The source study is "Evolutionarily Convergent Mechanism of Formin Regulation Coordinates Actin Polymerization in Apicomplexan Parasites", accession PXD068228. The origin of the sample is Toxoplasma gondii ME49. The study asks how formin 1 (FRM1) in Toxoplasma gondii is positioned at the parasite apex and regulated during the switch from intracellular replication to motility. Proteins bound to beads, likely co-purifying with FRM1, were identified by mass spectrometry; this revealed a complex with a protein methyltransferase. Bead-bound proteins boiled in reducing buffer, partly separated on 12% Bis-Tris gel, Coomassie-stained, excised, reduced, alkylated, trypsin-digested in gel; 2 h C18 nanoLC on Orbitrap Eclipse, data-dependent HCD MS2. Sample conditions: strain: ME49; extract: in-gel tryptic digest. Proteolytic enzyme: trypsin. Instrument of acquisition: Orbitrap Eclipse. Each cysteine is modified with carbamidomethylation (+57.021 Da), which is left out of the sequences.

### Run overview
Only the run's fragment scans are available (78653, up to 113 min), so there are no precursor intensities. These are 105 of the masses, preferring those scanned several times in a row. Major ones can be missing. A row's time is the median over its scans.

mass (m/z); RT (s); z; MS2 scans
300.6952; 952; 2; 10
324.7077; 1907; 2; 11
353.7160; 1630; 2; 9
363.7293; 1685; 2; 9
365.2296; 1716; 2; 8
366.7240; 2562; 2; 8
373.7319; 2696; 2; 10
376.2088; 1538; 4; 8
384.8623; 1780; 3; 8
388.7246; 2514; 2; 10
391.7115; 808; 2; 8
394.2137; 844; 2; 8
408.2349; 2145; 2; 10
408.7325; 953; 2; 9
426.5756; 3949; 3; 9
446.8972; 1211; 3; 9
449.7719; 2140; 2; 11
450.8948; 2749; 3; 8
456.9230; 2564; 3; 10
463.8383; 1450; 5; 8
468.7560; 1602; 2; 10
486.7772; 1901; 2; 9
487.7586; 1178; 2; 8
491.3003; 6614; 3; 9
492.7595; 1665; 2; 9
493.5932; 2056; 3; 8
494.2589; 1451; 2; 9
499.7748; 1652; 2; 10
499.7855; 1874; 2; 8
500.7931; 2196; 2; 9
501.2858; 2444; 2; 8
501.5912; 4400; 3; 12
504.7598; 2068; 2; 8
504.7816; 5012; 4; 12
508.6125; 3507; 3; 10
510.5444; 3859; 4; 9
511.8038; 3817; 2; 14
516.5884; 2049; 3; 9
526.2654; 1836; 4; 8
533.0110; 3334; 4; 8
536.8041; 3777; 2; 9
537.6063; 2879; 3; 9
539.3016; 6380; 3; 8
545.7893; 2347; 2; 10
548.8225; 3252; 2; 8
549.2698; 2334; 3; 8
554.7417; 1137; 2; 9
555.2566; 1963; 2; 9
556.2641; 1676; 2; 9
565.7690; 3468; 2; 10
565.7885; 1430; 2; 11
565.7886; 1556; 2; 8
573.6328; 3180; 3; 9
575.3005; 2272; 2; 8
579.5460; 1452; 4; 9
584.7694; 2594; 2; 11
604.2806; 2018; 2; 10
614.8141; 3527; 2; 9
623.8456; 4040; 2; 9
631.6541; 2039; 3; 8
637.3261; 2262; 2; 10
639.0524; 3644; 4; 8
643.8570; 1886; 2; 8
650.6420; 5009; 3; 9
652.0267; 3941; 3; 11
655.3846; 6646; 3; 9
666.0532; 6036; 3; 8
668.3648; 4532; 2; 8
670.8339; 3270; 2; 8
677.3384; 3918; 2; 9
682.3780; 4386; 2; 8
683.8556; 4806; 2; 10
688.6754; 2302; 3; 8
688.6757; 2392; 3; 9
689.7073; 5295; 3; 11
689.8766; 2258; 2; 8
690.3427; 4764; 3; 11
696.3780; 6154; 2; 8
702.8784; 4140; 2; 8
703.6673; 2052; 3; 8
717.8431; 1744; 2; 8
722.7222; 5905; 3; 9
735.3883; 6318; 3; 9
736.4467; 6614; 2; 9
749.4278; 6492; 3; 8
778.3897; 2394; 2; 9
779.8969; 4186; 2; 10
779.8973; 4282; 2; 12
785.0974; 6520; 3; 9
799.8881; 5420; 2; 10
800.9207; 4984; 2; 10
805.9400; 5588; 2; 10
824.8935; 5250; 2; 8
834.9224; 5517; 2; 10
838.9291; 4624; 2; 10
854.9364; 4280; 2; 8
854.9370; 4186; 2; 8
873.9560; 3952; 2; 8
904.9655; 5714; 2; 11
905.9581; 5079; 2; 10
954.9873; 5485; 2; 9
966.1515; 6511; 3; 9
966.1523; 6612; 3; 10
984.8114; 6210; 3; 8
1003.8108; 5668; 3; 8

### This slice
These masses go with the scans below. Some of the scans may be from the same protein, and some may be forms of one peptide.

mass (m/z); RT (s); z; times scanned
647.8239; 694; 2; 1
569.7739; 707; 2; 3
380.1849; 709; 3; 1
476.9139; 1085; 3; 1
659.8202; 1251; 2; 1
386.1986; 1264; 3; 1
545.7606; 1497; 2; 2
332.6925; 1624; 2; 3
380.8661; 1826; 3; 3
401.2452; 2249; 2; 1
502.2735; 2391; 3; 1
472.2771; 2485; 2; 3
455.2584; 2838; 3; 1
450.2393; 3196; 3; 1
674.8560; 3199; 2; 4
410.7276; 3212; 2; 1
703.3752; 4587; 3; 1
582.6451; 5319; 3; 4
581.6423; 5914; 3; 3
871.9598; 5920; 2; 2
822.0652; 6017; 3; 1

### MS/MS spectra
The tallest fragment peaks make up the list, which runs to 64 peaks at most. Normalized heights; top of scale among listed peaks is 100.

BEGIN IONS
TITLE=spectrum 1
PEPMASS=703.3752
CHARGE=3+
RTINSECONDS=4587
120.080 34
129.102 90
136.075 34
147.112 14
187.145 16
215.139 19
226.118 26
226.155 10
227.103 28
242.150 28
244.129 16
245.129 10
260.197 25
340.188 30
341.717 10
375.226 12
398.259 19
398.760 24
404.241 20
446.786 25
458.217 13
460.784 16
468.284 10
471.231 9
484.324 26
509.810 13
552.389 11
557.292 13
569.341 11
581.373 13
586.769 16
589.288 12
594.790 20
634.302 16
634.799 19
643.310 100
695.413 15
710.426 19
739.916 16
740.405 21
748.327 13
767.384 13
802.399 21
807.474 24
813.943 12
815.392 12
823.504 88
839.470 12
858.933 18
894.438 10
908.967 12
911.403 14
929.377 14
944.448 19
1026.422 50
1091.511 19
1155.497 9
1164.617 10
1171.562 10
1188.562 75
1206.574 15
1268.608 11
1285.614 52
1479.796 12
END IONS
Putative IDs:
#1 KNLKPEIPPFENYYDKL [99%]
Source protein: Translation elongation factor 2 family protein, putative (TGME49_205470, S8F5K7)
Fragment matches: y2 (260.197), y3 (375.226), y6 (815.392), y7 (944.448), y8 (1091.511), y9 (1188.562), y9^2 (594.790), y10 (1285.614), y10^2 (643.310), b4 (484.324), b5 (581.373), b6 (710.426), b7 (823.504), b8^2 (460.784), y10-NH3 (1268.608), y10-H2O^2 (634.302), y10-NH3^2 (634.799), b2-NH3 (226.118), b14-NH3^2 (858.933), internal KP (226.155), internal PE (227.103), internal DK (244.129), internal PF (245.129), internal PEI (340.188), internal LKPE (468.284), immonium F (120.080), immonium Y (136.075)

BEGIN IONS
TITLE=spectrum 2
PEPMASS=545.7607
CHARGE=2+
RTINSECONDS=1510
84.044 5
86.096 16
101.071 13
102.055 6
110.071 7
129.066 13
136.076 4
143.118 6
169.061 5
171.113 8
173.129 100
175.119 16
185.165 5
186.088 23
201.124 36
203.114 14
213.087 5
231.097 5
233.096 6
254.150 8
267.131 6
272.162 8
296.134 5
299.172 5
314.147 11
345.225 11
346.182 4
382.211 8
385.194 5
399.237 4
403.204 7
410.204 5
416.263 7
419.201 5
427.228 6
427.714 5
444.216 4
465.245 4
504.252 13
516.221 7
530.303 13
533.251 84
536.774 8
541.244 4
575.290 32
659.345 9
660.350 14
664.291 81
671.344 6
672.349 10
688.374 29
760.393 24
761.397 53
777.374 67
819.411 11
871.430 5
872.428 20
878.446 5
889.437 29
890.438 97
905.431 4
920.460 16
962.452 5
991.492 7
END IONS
Putative IDs:
#1 GAGQIMPTCR [99%]
Source protein: Translation elongation factor 2 family protein, putative (TGME49_205470, S8F5K7)
Fragment matches: y1 (175.119), y4 (533.251), y5 (664.291), y6 (777.374), y7 (905.431), y8 (962.452), b2 (129.066), b3 (186.088), b4 (314.147), b5 (427.228), y4-NH3 (516.221), y7-H2O^2 (444.216), b4-H2O (296.134), b5-NH3 (410.204), b6-NH3 (541.244), a2 (101.071), a5 (399.237), internal GQI (299.172), immonium Q-NH3 (84.044), immonium L/I (86.096)

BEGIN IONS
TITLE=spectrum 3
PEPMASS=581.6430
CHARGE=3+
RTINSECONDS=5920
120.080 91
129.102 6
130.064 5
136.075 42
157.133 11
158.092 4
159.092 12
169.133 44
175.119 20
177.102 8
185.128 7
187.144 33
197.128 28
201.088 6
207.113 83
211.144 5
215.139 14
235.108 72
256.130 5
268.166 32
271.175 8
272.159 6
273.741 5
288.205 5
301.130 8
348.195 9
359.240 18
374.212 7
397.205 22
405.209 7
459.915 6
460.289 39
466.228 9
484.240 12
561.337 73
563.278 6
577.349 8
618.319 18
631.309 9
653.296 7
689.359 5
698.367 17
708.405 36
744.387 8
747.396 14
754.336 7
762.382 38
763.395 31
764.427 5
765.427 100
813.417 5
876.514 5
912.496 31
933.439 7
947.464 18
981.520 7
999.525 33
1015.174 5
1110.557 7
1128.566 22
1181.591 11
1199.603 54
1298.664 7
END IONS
Putative IDs:
#1 AYLPVAESFGFTTALR [99%]
Source protein: Translation elongation factor 2 family protein, putative (TGME49_205470, S8F5K7)
Fragment matches: y1 (175.119), y2 (288.205), y3 (359.240), y4 (460.289), y5 (561.337), y6 (708.405), y7 (765.427), y8 (912.496), y9 (999.525), y10 (1128.566), y11 (1199.603), y12 (1298.664), y13^2 (698.367), b2 (235.108), b3 (348.195), b7 (744.387), y1-NH3 (158.092), y2-NH3 (271.175), y7-H2O^2 (374.212), y9-H2O (981.520), y10-H2O (1110.557), y11-H2O (1181.591), y13-H2O^2 (689.359), b8-H2O (813.417), a2 (207.113), internal AL-CO (157.133), internal PV-CO (169.133), internal AL (185.128), internal PV (197.128), internal AE (201.088), internal LP (211.144), internal PVA (268.166), internal PVAES (484.240), internal PVAESF (631.309), immonium F (120.080), immonium Y (136.075)

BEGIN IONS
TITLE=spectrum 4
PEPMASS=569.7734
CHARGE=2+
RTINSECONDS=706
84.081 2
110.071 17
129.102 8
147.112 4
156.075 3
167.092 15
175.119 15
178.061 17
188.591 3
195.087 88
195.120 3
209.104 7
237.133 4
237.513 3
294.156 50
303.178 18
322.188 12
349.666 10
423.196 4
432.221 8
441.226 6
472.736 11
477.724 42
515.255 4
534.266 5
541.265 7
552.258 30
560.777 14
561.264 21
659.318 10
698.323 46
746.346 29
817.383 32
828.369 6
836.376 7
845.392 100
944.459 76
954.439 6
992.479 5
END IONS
Putative IDs:
#1 GHVFHEEQR [99%]
Source protein: Translation elongation factor 2 family protein, putative (TGME49_205470, S8F5K7)
Fragment matches: y1 (175.119), y2 (303.178), y3 (432.221), y4 (561.264), y5 (698.323), y5^2 (349.666), y6 (845.392), y6^2 (423.196), y7 (944.459), y7^2 (472.736), y8^2 (541.265), b2 (195.087), b3 (294.156), b4 (441.226), b7 (836.376), y6-NH3 (828.369), a2 (167.092), internal HV (237.133), immonium H (110.071)
Probably co-isolated: ALHASGSPGGER [z=2] - b3 (322.188), y5 (515.255), y8 (746.346), y9 (817.383), y10 (954.439)

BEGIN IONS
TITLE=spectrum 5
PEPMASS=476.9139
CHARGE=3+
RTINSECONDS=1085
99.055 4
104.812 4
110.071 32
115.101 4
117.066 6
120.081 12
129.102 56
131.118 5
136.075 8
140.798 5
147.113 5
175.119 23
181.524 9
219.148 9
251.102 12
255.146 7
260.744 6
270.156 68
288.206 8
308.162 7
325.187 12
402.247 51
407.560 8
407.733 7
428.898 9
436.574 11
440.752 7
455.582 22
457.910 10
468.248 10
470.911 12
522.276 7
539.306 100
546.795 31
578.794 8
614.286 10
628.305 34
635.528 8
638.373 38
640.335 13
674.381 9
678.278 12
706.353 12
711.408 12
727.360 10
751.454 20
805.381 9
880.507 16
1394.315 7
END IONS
Putative IDs:
#1 GSKM(ox)EELVHNIR [99%]
Source protein: Translation elongation factor 2 family protein, putative (TGME49_205470, S8F5K7)
Fragment matches: y1 (175.119), y2 (288.206), y3 (402.247), y4 (539.306), y4^2 (270.156), y5 (638.373), y6 (751.454), y7 (880.507), y7^2 (440.752), y9^2 (578.794), y10^3 (428.898), y11^3 (457.910), b6 (678.278), y4-NH3 (522.276), y9-CH4SO^2 (546.795), b3-H2O (255.146), b7-CH4SO (727.360), a2 (117.066), prec-CH4SO^3 (455.582), prec-H2O^3 (470.911), immonium H (110.071)

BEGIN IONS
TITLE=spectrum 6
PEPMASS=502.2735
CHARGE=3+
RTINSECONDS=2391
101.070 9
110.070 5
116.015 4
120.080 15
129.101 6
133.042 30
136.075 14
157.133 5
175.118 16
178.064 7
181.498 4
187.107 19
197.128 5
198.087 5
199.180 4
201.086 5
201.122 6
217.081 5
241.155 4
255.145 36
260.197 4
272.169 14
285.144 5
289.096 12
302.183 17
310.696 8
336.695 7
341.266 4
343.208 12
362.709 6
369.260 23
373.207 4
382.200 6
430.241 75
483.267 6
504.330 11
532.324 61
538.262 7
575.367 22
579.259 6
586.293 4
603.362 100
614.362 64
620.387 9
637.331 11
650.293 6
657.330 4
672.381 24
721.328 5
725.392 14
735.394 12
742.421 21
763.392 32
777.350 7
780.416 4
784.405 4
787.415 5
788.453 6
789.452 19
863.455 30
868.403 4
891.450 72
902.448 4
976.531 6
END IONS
Putative IDs:
#1 RVLYACQLASAPR [99%]
Source protein: Translation elongation factor 2 family protein, putative (TGME49_205470, S8F5K7)
Fragment matches: y1 (175.118), y2 (272.169), y3 (343.208), y4 (430.241), y6 (614.362), y7 (742.421), y8 (902.448), b3 (369.260), b4 (532.324), b5 (603.362), b5^2 (302.183), b6 (763.392), b6^2 (382.200), b7 (891.450), y2-NH3 (255.145), y5-H2O (483.267), y7-NH3 (725.392), y7-H2O^2 (362.709), b2-NH3^2 (120.080), b12-NH3^2 (657.330), a3 (341.266), a4 (504.330), a5 (575.367), a6 (735.394), a7 (863.455), internal CQ (289.096), immonium Q (101.070), immonium C(cam) (133.042), immonium Y (136.075)

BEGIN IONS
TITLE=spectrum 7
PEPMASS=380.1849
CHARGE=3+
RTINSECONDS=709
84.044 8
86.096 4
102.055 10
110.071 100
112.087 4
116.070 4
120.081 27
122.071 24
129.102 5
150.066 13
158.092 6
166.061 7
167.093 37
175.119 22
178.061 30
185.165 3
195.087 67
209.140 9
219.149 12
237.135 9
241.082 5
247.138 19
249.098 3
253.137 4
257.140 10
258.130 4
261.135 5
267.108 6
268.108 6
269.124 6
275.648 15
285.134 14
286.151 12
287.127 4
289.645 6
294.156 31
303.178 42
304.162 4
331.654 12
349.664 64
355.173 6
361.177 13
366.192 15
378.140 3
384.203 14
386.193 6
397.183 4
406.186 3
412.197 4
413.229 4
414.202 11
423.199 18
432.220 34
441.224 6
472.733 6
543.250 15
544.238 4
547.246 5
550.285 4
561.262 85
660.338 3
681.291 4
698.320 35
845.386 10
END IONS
The same neutral mass as scan 4, in a different charge state and at about the same time. The peaks in common include scan 4's y2, y3, y4, y5, y5^2, y6, y6^2 and y7^2.
Putative IDs:
#1 GHVFHEEQR [99%]
Source protein: Translation elongation factor 2 family protein, putative (TGME49_205470, S8F5K7)
Fragment matches: y1 (175.119), y2 (303.178), y3 (432.220), y4 (561.262), y5 (698.320), y5^2 (349.664), y6 (845.386), y6^2 (423.199), y7^2 (472.733), y8^3 (361.177), b2 (195.087), b3 (294.156), b4 (441.224), b5^2 (289.645), y1-NH3 (158.092), y2-NH3 (286.151), y4-H2O (543.250), y4-NH3 (544.238), y5-NH3 (681.291), a2 (167.093), a4 (413.229), internal HV-CO (209.140), internal HV (237.135), internal HE-H2O (249.098), internal FH-CO (257.140), internal HE (267.108), internal FH (285.134), internal HVF (384.203), immonium E-H2O (84.044), immonium E (102.055), immonium H (110.071), immonium R-NH3 (112.087), immonium F (120.081)

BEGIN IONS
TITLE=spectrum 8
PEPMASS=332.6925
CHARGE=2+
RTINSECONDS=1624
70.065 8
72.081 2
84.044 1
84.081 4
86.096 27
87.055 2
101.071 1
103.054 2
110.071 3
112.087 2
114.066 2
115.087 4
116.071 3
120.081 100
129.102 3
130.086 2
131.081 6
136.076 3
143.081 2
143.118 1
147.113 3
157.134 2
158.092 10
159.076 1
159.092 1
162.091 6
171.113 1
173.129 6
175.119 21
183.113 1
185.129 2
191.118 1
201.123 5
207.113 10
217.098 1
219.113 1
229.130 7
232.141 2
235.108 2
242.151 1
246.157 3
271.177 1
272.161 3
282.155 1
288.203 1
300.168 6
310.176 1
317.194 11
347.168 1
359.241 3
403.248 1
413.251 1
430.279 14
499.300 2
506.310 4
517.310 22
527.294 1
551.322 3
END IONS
Putative IDs: none found

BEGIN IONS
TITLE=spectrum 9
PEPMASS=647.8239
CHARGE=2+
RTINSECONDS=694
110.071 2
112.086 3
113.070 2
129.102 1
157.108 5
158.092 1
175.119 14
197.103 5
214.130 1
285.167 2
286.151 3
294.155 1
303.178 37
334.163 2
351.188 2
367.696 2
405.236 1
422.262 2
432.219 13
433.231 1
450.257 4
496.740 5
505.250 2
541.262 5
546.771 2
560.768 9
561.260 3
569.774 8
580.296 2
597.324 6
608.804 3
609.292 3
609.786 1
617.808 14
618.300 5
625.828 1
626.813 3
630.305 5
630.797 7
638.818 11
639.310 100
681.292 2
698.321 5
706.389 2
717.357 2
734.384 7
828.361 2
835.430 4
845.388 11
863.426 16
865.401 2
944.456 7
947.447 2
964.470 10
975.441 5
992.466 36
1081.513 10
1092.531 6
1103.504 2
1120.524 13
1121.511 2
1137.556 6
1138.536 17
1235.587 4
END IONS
Against scan 7, this peptide measures about 156.10 Da heavier. Recurring here: that scan's y1, y2, y3, y4, y5 and y6. Shifted by that mass, divided by the ion's charge: scan 7's b2 to 351.188 (b3 here), b3 to 450.257 (b4 here), b4 to 597.324 (b5 here), b5^2 to 367.696 (b6^2 here).
Putative IDs:
#1 RGHVFHEEQR [99%]
Source protein: Translation elongation factor 2 family protein, putative (TGME49_205470, S8F5K7)
Fragment matches: y1 (175.119), y2 (303.178), y3 (432.219), y4 (561.260), y5 (698.321), y6 (845.388), y7 (944.456), y8 (1081.513), y8^2 (541.262), y9 (1138.536), y9^2 (569.774), b2 (214.130), b3 (351.188), b4 (450.257), b5 (597.324), b6 (734.384), b6^2 (367.696), b7 (863.426), b8 (992.466), b8^2 (496.740), b9 (1120.524), b9^2 (560.768), y1-H2O (157.108), y1-NH3 (158.092), y2-H2O (285.167), y2-NH3 (286.151), y5-NH3 (681.292), y6-NH3 (828.361), y9-NH3 (1121.511), b2-NH3 (197.103), b3-NH3 (334.163), b4-NH3 (433.231), b5-NH3 (580.296), b6-NH3 (717.357), b8-NH3 (975.441), b9-NH3 (1103.504), a4 (422.262), a6 (706.389), a7 (835.430), a8 (964.470), a9 (1092.531), prec-H2O^2 (638.818), prec-NH3^2 (639.310), internal GHV (294.155), immonium H (110.071), immonium R-NH3 (112.086)

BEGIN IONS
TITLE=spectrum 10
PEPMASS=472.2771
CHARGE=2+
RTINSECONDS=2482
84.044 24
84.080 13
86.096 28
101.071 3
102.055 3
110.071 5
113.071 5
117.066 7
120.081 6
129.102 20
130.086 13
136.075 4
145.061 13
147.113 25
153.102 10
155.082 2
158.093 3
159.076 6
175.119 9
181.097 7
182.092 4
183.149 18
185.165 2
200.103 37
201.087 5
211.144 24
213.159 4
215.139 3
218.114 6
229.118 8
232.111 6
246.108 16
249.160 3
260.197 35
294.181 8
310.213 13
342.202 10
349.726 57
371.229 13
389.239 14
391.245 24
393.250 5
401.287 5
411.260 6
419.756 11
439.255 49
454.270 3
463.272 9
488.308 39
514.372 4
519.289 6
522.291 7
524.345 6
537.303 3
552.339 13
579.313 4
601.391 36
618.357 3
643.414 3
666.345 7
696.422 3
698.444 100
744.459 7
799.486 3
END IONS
Putative IDs:
#1 SGTPLVEIK [99%]
Source protein: Translation elongation factor 2 family protein, putative (TGME49_205470, S8F5K7)
Fragment matches: y1 (147.113), y2 (260.197), y3 (389.239), y4 (488.308), y5 (601.391), y6 (698.444), y6^2 (349.726), y7 (799.486), b2 (145.061), b3 (246.108), y1-H2O (129.102), y1-NH3 (130.086), y3-H2O (371.229), y7-H2O^2 (391.245), y8-H2O^2 (419.756), b6-H2O (537.303), b7-H2O (666.345), a2 (117.066), a3 (218.114), prec-H2O^2 (463.272), internal GT (159.076), internal PL-CO (183.149), internal LV-CO (185.165), internal PL (211.144), internal LV (213.159), internal VE (229.118), internal PLV (310.213), internal LVE (342.202), internal TPLV (411.260), internal PLVE (439.255), internal PLVEI (552.339), immonium E-H2O (84.044), immonium K-NH3 (84.080), immonium L/I (86.096), immonium E (102.055)

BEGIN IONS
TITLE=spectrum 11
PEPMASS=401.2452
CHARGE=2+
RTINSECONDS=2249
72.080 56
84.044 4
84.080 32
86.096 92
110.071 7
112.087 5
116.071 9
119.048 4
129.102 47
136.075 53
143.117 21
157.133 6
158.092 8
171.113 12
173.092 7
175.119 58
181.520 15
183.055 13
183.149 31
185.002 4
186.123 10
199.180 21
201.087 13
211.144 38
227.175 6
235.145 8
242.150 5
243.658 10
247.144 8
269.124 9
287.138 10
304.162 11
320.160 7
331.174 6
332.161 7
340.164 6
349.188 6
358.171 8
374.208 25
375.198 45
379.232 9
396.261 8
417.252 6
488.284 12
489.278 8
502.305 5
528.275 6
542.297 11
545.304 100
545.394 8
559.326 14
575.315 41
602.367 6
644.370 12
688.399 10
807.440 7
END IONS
Putative IDs:
#1 LLSAELR [65%]
#2 ILDTLAR [20%]
#3 LLAELSR [10%]
Source protein: Tbc domain,related protein (TGME49_221720, S8FB26), if the peptide is right
Fragment matches for the first candidate: y1 (175.119), y3 (417.252), y4 (488.284), y5 (575.315), y6 (688.399), b2 (227.175), y1-NH3 (158.092), a2 (199.180), immonium E-H2O (84.044), immonium L/I (86.096), immonium R-NH3 (112.087)
Probably co-isolated: GKPLYVGLAER [z=3] - b2 (186.123), y2 (304.162), y3 (375.198), b4 (396.261), y5 (545.304), b5 (559.326), y6 (644.370), y7 (807.440)

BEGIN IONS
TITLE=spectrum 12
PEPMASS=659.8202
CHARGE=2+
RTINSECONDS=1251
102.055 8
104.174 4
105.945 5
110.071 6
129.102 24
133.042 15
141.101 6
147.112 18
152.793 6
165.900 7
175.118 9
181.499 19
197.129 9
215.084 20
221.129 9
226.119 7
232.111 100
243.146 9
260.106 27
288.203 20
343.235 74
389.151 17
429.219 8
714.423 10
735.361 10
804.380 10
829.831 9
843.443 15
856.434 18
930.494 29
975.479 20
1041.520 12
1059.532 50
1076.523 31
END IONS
Putative IDs:
#1 CVESEQSGVPVK [99%]
Source protein: AMP-binding enzyme domain-containing protein (TGME49_247760, S8G9K1)
Fragment matches: y1 (147.112), y3 (343.235), y7 (714.423), y8 (843.443), y9 (930.494), y10 (1059.532), b2 (260.106), b3 (389.151), y1-H2O (129.102), y10-H2O (1041.520), a1 (133.042), a2 (232.111), internal VP (197.129), immonium E (102.055)

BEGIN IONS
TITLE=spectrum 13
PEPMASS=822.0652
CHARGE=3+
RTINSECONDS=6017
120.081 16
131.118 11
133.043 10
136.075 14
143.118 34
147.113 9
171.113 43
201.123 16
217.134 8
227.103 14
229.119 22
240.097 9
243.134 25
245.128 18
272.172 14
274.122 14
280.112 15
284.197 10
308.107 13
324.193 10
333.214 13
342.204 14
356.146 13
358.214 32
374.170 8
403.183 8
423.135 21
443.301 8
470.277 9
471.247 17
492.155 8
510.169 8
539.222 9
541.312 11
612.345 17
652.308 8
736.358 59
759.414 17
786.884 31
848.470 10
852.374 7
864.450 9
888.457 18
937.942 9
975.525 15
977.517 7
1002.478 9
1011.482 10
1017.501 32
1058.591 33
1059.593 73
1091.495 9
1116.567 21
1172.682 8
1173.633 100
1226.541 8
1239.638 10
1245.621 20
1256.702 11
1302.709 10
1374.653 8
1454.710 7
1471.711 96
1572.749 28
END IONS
Putative IDs:
#1 AVICFDSVTPEEVEEFAAHSVK [99%]
Source protein: AMP-binding enzyme domain-containing protein (TGME49_247760, S8G9K1)
Fragment matches: y1 (147.113), y3 (333.214), y4 (470.277), y5 (541.312), y6 (612.345), y7 (759.414), y8 (888.457), y9 (1017.501), y10 (1116.567), y11 (1245.621), y12 (1374.653), y13 (1471.711), y13^2 (736.358), y14 (1572.749), y14^2 (786.884), b2 (171.113), b3 (284.197), y18-NH3^2 (1002.478), a2 (143.118), internal VT (201.123), internal PE (227.103), internal EV (229.119), internal IC (274.122), internal CF-CO (280.112), internal CF (308.107), internal PEE (356.146), internal DSVT (403.183), internal CFD (423.135), internal CFDS (510.169), immonium F (120.081), immonium C(cam) (133.043)

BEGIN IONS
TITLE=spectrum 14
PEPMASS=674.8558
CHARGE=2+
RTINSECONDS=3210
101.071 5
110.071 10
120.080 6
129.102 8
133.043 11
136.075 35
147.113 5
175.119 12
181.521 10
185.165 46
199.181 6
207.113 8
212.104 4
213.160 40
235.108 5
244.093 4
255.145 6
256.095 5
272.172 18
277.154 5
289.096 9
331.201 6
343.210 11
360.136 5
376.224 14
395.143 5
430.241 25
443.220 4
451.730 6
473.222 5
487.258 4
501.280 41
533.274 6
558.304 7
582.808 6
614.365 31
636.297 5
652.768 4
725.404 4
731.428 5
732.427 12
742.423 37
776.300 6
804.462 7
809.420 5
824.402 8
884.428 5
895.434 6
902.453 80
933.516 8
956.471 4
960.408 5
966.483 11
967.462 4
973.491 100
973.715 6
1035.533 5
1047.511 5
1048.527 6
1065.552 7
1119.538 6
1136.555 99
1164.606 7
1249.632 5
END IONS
Relative to scan 6, this peptide measures about 156.10 Da lighter. The peaks in common include that scan's y1, y2, y3, y4, y6, y7 and y8. Shifted by that mass: that scan's b3 to 213.160 (b2 here), b4 to 376.224 (b3 here).
Putative IDs:
#1 VLYACQLASAPR [99%]
Source protein: Translation elongation factor 2 family protein, putative (TGME49_205470, S8F5K7)
Fragment matches: y1 (175.119), y2 (272.172), y3 (343.210), y4 (430.241), y5 (501.280), y6 (614.365), y7 (742.423), y8 (902.453), y8^2 (451.730), y9 (973.491), y10 (1136.555), y11 (1249.632), b2 (213.160), b3 (376.224), y2-NH3 (255.145), y8-NH3^2 (443.220), y9-NH3 (956.471), a2 (185.165), internal YA-CO (207.113), internal YA (235.108), internal LY (277.154), internal CQ (289.096), internal ACQ (360.136), internal ACQL (473.222), immonium Q (101.071), immonium C(cam) (133.043), immonium Y (136.075)

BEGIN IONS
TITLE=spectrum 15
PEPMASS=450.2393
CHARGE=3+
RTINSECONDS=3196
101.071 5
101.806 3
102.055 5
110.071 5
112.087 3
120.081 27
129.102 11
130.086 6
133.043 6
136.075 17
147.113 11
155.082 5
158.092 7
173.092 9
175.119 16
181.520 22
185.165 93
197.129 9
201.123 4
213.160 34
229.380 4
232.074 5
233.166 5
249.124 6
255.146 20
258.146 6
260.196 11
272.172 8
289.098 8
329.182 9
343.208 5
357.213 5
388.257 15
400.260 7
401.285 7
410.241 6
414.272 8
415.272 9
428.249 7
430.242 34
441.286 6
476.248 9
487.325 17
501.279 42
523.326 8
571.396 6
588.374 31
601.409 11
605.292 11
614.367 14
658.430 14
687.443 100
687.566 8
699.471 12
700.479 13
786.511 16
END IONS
Same neutral mass as scan 14, in a different charge state and at about the same time. The peaks in common include scan 14's b2, y1, y2, y3, y4, y5 and y6.
Putative IDs:
#1 VLYACQLASAPR [99%]
Source protein: Translation elongation factor 2 family protein, putative (TGME49_205470, S8F5K7)
Fragment matches: y1 (175.119), y2 (272.172), y3 (343.208), y4 (430.242), y5 (501.279), y6 (614.367), b2 (213.160), y1-NH3 (158.092), y2-NH3 (255.146), a2 (185.165), immonium Q (101.071), immonium R-NH3 (112.087), immonium C(cam) (133.043), immonium Y (136.075)
Probably co-isolated: IVVTVGALK [z=2] - y1 (147.113), y2 (260.196), y4 (388.257), y5 (487.325), y6 (588.374), y7 (687.443), y8 (786.511)

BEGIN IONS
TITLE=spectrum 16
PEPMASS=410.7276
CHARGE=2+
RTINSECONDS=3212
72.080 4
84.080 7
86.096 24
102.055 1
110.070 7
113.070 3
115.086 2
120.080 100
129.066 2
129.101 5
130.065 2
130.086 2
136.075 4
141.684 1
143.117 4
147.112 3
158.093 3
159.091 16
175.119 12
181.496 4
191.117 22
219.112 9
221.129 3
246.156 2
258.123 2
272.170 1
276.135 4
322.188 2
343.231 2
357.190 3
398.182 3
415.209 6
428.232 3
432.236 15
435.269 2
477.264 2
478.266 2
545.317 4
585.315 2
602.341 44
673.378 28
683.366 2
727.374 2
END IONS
Putative IDs:
#1 FAGIWAR [99%]
Source protein: AMP-binding enzyme domain-containing protein (TGME49_247760, S8G9K1)
Fragment matches: y1 (175.119), y2 (246.156), y3 (432.236), y4 (545.317), y5 (602.341), y6 (673.378), b2 (219.112), b3 (276.135), y1-NH3 (158.093), y3-NH3 (415.209), y5-NH3 (585.315), b3-H2O (258.123), a2 (191.117), internal AG (129.066), internal GIW (357.190), internal AGIW (428.232), immonium L/I (86.096), immonium F (120.080), immonium W (159.091)

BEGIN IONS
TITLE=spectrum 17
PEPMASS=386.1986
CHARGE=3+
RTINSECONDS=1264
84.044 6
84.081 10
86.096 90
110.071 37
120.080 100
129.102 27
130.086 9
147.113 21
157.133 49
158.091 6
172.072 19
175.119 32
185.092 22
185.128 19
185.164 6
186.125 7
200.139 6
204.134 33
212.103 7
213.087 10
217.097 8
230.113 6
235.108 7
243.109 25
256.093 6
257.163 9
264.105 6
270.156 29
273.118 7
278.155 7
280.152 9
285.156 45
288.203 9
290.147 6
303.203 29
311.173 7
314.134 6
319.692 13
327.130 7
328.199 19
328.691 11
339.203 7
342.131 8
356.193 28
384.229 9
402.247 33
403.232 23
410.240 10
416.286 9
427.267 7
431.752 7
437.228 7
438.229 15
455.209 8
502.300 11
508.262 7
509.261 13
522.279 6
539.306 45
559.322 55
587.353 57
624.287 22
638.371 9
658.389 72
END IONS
Relative to scan 5, the neutral mass is about 272.15 Da lighter. Shared peaks include scan 5's y1, y2, y3, y4, y4^2 and y5.
Putative IDs:
#1 M(ox)EELVHNIR [99%]
Source protein: Translation elongation factor 2 family protein, putative (TGME49_205470, S8F5K7)
Fragment matches: y1 (175.119), y2 (288.203), y3 (402.247), y4 (539.306), y4^2 (270.156), y5 (638.371), y5^2 (319.692), y1-NH3 (158.091), y4-NH3 (522.279), y7-H2O^2 (431.752), b2-CH4SO (213.087), b3-CH4SO (342.131), immonium E-H2O (84.044), immonium L/I (86.096), immonium H (110.071)
Probably co-isolated: LAGNLVGK [z=2] - y1 (147.113), b2 (185.128), y2 (204.134), y3 (303.203), b4 (356.193), y4 (416.286), y6 (587.353), y7 (658.389)

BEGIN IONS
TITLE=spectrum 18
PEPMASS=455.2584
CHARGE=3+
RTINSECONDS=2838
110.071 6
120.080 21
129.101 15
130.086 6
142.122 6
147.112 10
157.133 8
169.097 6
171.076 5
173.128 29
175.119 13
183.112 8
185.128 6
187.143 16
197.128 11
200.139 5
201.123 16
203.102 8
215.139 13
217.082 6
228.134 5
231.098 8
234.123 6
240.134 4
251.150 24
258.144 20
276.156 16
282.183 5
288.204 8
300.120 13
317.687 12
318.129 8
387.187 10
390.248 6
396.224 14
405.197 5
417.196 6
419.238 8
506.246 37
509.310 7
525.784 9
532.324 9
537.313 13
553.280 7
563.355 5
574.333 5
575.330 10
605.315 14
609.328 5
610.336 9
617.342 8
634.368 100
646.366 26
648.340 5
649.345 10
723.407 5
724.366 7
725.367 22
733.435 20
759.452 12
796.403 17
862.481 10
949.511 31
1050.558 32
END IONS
Putative IDs:
#1 LHPALNLVTEEK [99%]
Source protein: AMP-binding enzyme domain-containing protein (TGME49_247760, S8G9K1)
Fragment matches: y1 (147.112), y2 (276.156), y3 (405.197), y3^2 (203.102), y4 (506.246), y5 (605.315), b2 (251.150), b4 (419.238), b5 (532.324), b6 (646.366), b7 (759.452), b11^2 (609.328), y1-H2O (129.101), y1-NH3 (130.086), y2-H2O (258.144), y3-H2O (387.187), internal PAL (282.183), internal PALN (396.224), internal PALNL (509.310), immonium H (110.071)

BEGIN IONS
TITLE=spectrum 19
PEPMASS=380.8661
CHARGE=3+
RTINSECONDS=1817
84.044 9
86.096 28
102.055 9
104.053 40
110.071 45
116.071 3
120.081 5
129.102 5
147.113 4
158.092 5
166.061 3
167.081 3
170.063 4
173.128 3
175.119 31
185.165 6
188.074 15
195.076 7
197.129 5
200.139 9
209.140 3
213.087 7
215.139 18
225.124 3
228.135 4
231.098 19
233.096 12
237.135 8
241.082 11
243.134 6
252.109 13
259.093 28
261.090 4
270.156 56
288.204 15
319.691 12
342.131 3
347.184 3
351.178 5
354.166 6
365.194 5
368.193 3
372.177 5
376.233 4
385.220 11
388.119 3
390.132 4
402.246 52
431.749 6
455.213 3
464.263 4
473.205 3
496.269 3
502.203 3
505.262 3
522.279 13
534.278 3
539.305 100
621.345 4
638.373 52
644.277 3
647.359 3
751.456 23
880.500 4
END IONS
Relative to scan 17, the neutral mass is about 16.00 Da lighter. Recurring here: scan 17's y1, y2, y3, y4, y4^2, y5 and y5^2.
Putative IDs:
#1 MEELVHNIR [99%]
Source protein: Translation elongation factor 2 family protein, putative (TGME49_205470, S8F5K7)
Fragment matches: y1 (175.119), y2 (288.204), y3 (402.246), y4 (539.305), y4^2 (270.156), y5 (638.373), y5^2 (319.691), y6 (751.456), y6^2 (376.233), y7 (880.500), b2 (261.090), b3 (390.132), y1-NH3 (158.092), y3-NH3 (385.220), y4-NH3 (522.279), y5-NH3 (621.345), y7-H2O^2 (431.749), y8-H2O^2 (496.269), a2 (233.096), internal NI-CO (200.139), internal VH-CO (209.140), internal EL-CO (215.139), internal EL-H2O (225.124), internal NI (228.135), internal EE-CO (231.098), internal VH (237.135), internal EE-H2O (241.082), internal EL (243.134), internal HN (252.109), internal EE (259.093), internal VHN (351.178), internal EEL-H2O (354.166), internal HNI (365.194), internal EEL (372.177), internal LVHN (464.263), immonium E-H2O (84.044), immonium L/I (86.096), immonium E (102.055), immonium M (104.053), immonium H (110.071)

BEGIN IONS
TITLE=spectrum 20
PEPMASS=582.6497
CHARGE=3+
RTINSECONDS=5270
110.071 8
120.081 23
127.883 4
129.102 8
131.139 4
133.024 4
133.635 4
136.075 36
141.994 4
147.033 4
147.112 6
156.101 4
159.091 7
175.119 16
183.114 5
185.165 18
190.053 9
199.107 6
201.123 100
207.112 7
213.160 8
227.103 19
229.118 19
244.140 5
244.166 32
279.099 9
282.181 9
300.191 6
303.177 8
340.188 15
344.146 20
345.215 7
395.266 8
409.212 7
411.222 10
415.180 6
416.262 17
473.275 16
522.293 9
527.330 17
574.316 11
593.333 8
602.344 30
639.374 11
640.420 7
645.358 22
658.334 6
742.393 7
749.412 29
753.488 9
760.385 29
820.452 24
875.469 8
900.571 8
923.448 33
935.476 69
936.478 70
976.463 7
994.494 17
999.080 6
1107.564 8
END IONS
Putative IDs:
#1 IVSLPELAYDATGATPK [99%]
Source protein: AMP-binding enzyme domain-containing protein (TGME49_247760, S8G9K1)
Fragment matches: y1 (147.112), y2 (244.166), y3 (345.215), y5 (473.275), y6 (574.316), y7 (645.358), y8 (760.385), y9 (923.448), y10 (994.494), y11 (1107.564), b2 (213.160), b3 (300.191), b6 (639.374), y1-H2O (129.102), y10-H2O (976.463), y13-H2O^2 (658.334), b3-H2O (282.181), b4-H2O (395.266), a2 (185.165), internal LPE (340.188), internal PELA (411.222), immonium Y (136.075)

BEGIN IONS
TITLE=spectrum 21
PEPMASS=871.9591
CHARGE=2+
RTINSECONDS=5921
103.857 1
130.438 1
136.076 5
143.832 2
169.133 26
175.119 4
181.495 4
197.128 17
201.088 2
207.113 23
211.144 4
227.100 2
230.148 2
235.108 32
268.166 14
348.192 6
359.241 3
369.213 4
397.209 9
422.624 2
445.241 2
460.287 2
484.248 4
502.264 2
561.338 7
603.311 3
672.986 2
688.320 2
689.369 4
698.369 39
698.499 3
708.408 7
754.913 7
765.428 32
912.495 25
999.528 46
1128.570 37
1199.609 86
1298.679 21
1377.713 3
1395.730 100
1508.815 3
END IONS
Same neutral mass as scan 3, at another charge and at about the same time. The peaks in common include scan 3's y6, y7, y8, y9, y10, y11, y12 and y13^2.
Putative IDs:
#1 AYLPVAESFGFTTALR [99%]
Source protein: Translation elongation factor 2 family protein, putative (TGME49_205470, S8F5K7)
Fragment matches: y1 (175.119), y3 (359.241), y4 (460.287), y5 (561.338), y6 (708.408), y7 (765.428), y8 (912.495), y9 (999.528), y10 (1128.570), y11 (1199.609), y12 (1298.679), y13 (1395.730), y13^2 (698.369), y14 (1508.815), y14^2 (754.913), b2 (235.108), b3 (348.192), b4 (445.241), y13-H2O (1377.713), y13-H2O^2 (689.369), a2 (207.113), internal PV-CO (169.133), internal PV (197.128), internal AE (201.088), internal LP (211.144), internal PVA (268.166), internal PVAE (397.209), immonium Y (136.076)

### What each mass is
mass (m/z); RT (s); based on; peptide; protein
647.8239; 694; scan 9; RGHVFHEEQR; Translation elongation factor 2 family protein, putative (S8F5K7)
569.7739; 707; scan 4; GHVFHEEQR; Translation elongation factor 2 family protein, putative (S8F5K7)
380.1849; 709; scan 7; GHVFHEEQR; Translation elongation factor 2 family protein, putative (S8F5K7)
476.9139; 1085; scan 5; GSKM(ox)EELVHNIR; Translation elongation factor 2 family protein, putative (S8F5K7)
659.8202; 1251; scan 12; CVESEQSGVPVK; AMP-binding enzyme domain-containing protein (S8G9K1)
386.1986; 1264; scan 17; M(ox)EELVHNIR; Translation elongation factor 2 family protein, putative (S8F5K7)
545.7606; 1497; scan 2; GAGQIMPTCR; Translation elongation factor 2 family protein, putative (S8F5K7)
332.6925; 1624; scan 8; unassigned; -
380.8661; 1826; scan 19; MEELVHNIR; Translation elongation factor 2 family protein, putative (S8F5K7)
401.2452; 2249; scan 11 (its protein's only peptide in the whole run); LLSAELR (uncertain); Tbc domain,related protein (S8FB26), if the peptide is right (rests on one peptide)
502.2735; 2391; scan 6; RVLYACQLASAPR; Translation elongation factor 2 family protein, putative (S8F5K7)
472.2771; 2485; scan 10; SGTPLVEIK; Translation elongation factor 2 family protein, putative (S8F5K7)
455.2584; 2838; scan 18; LHPALNLVTEEK; AMP-binding enzyme domain-containing protein (S8G9K1)
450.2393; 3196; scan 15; VLYACQLASAPR; Translation elongation factor 2 family protein, putative (S8F5K7)
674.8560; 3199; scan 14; VLYACQLASAPR; Translation elongation factor 2 family protein, putative (S8F5K7)
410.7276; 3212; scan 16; FAGIWAR; AMP-binding enzyme domain-containing protein (S8G9K1)
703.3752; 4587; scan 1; KNLKPEIPPFENYYDKL; Translation elongation factor 2 family protein, putative (S8F5K7)
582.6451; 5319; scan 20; IVSLPELAYDATGATPK; AMP-binding enzyme domain-containing protein (S8G9K1)
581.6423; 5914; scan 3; AYLPVAESFGFTTALR; Translation elongation factor 2 family protein, putative (S8F5K7)
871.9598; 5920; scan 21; AYLPVAESFGFTTALR; Translation elongation factor 2 family protein, putative (S8F5K7)
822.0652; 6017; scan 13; AVICFDSVTPEEVEEFAAHSVK; AMP-binding enzyme domain-containing protein (S8G9K1)

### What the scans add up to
- Scans 1, 2, 3, 4, 5, 6, 7, 9, 10, 14, 15, 17, 19 and 21: 10 peptides of Translation elongation factor 2 family protein, putative (TGME49_205470, S8F5K7). These scans cover residues 811-833, 861-895, 922-933 and 936-952 of its 952 residues.
- Scans 12, 13, 16, 18 and 20: 5 peptides of AMP-binding enzyme domain-containing protein (TGME49_247760, S8G9K1). These scans cover residues 47-58, 238-244, 294-305, 310-331 and 578-594 of its 793 residues.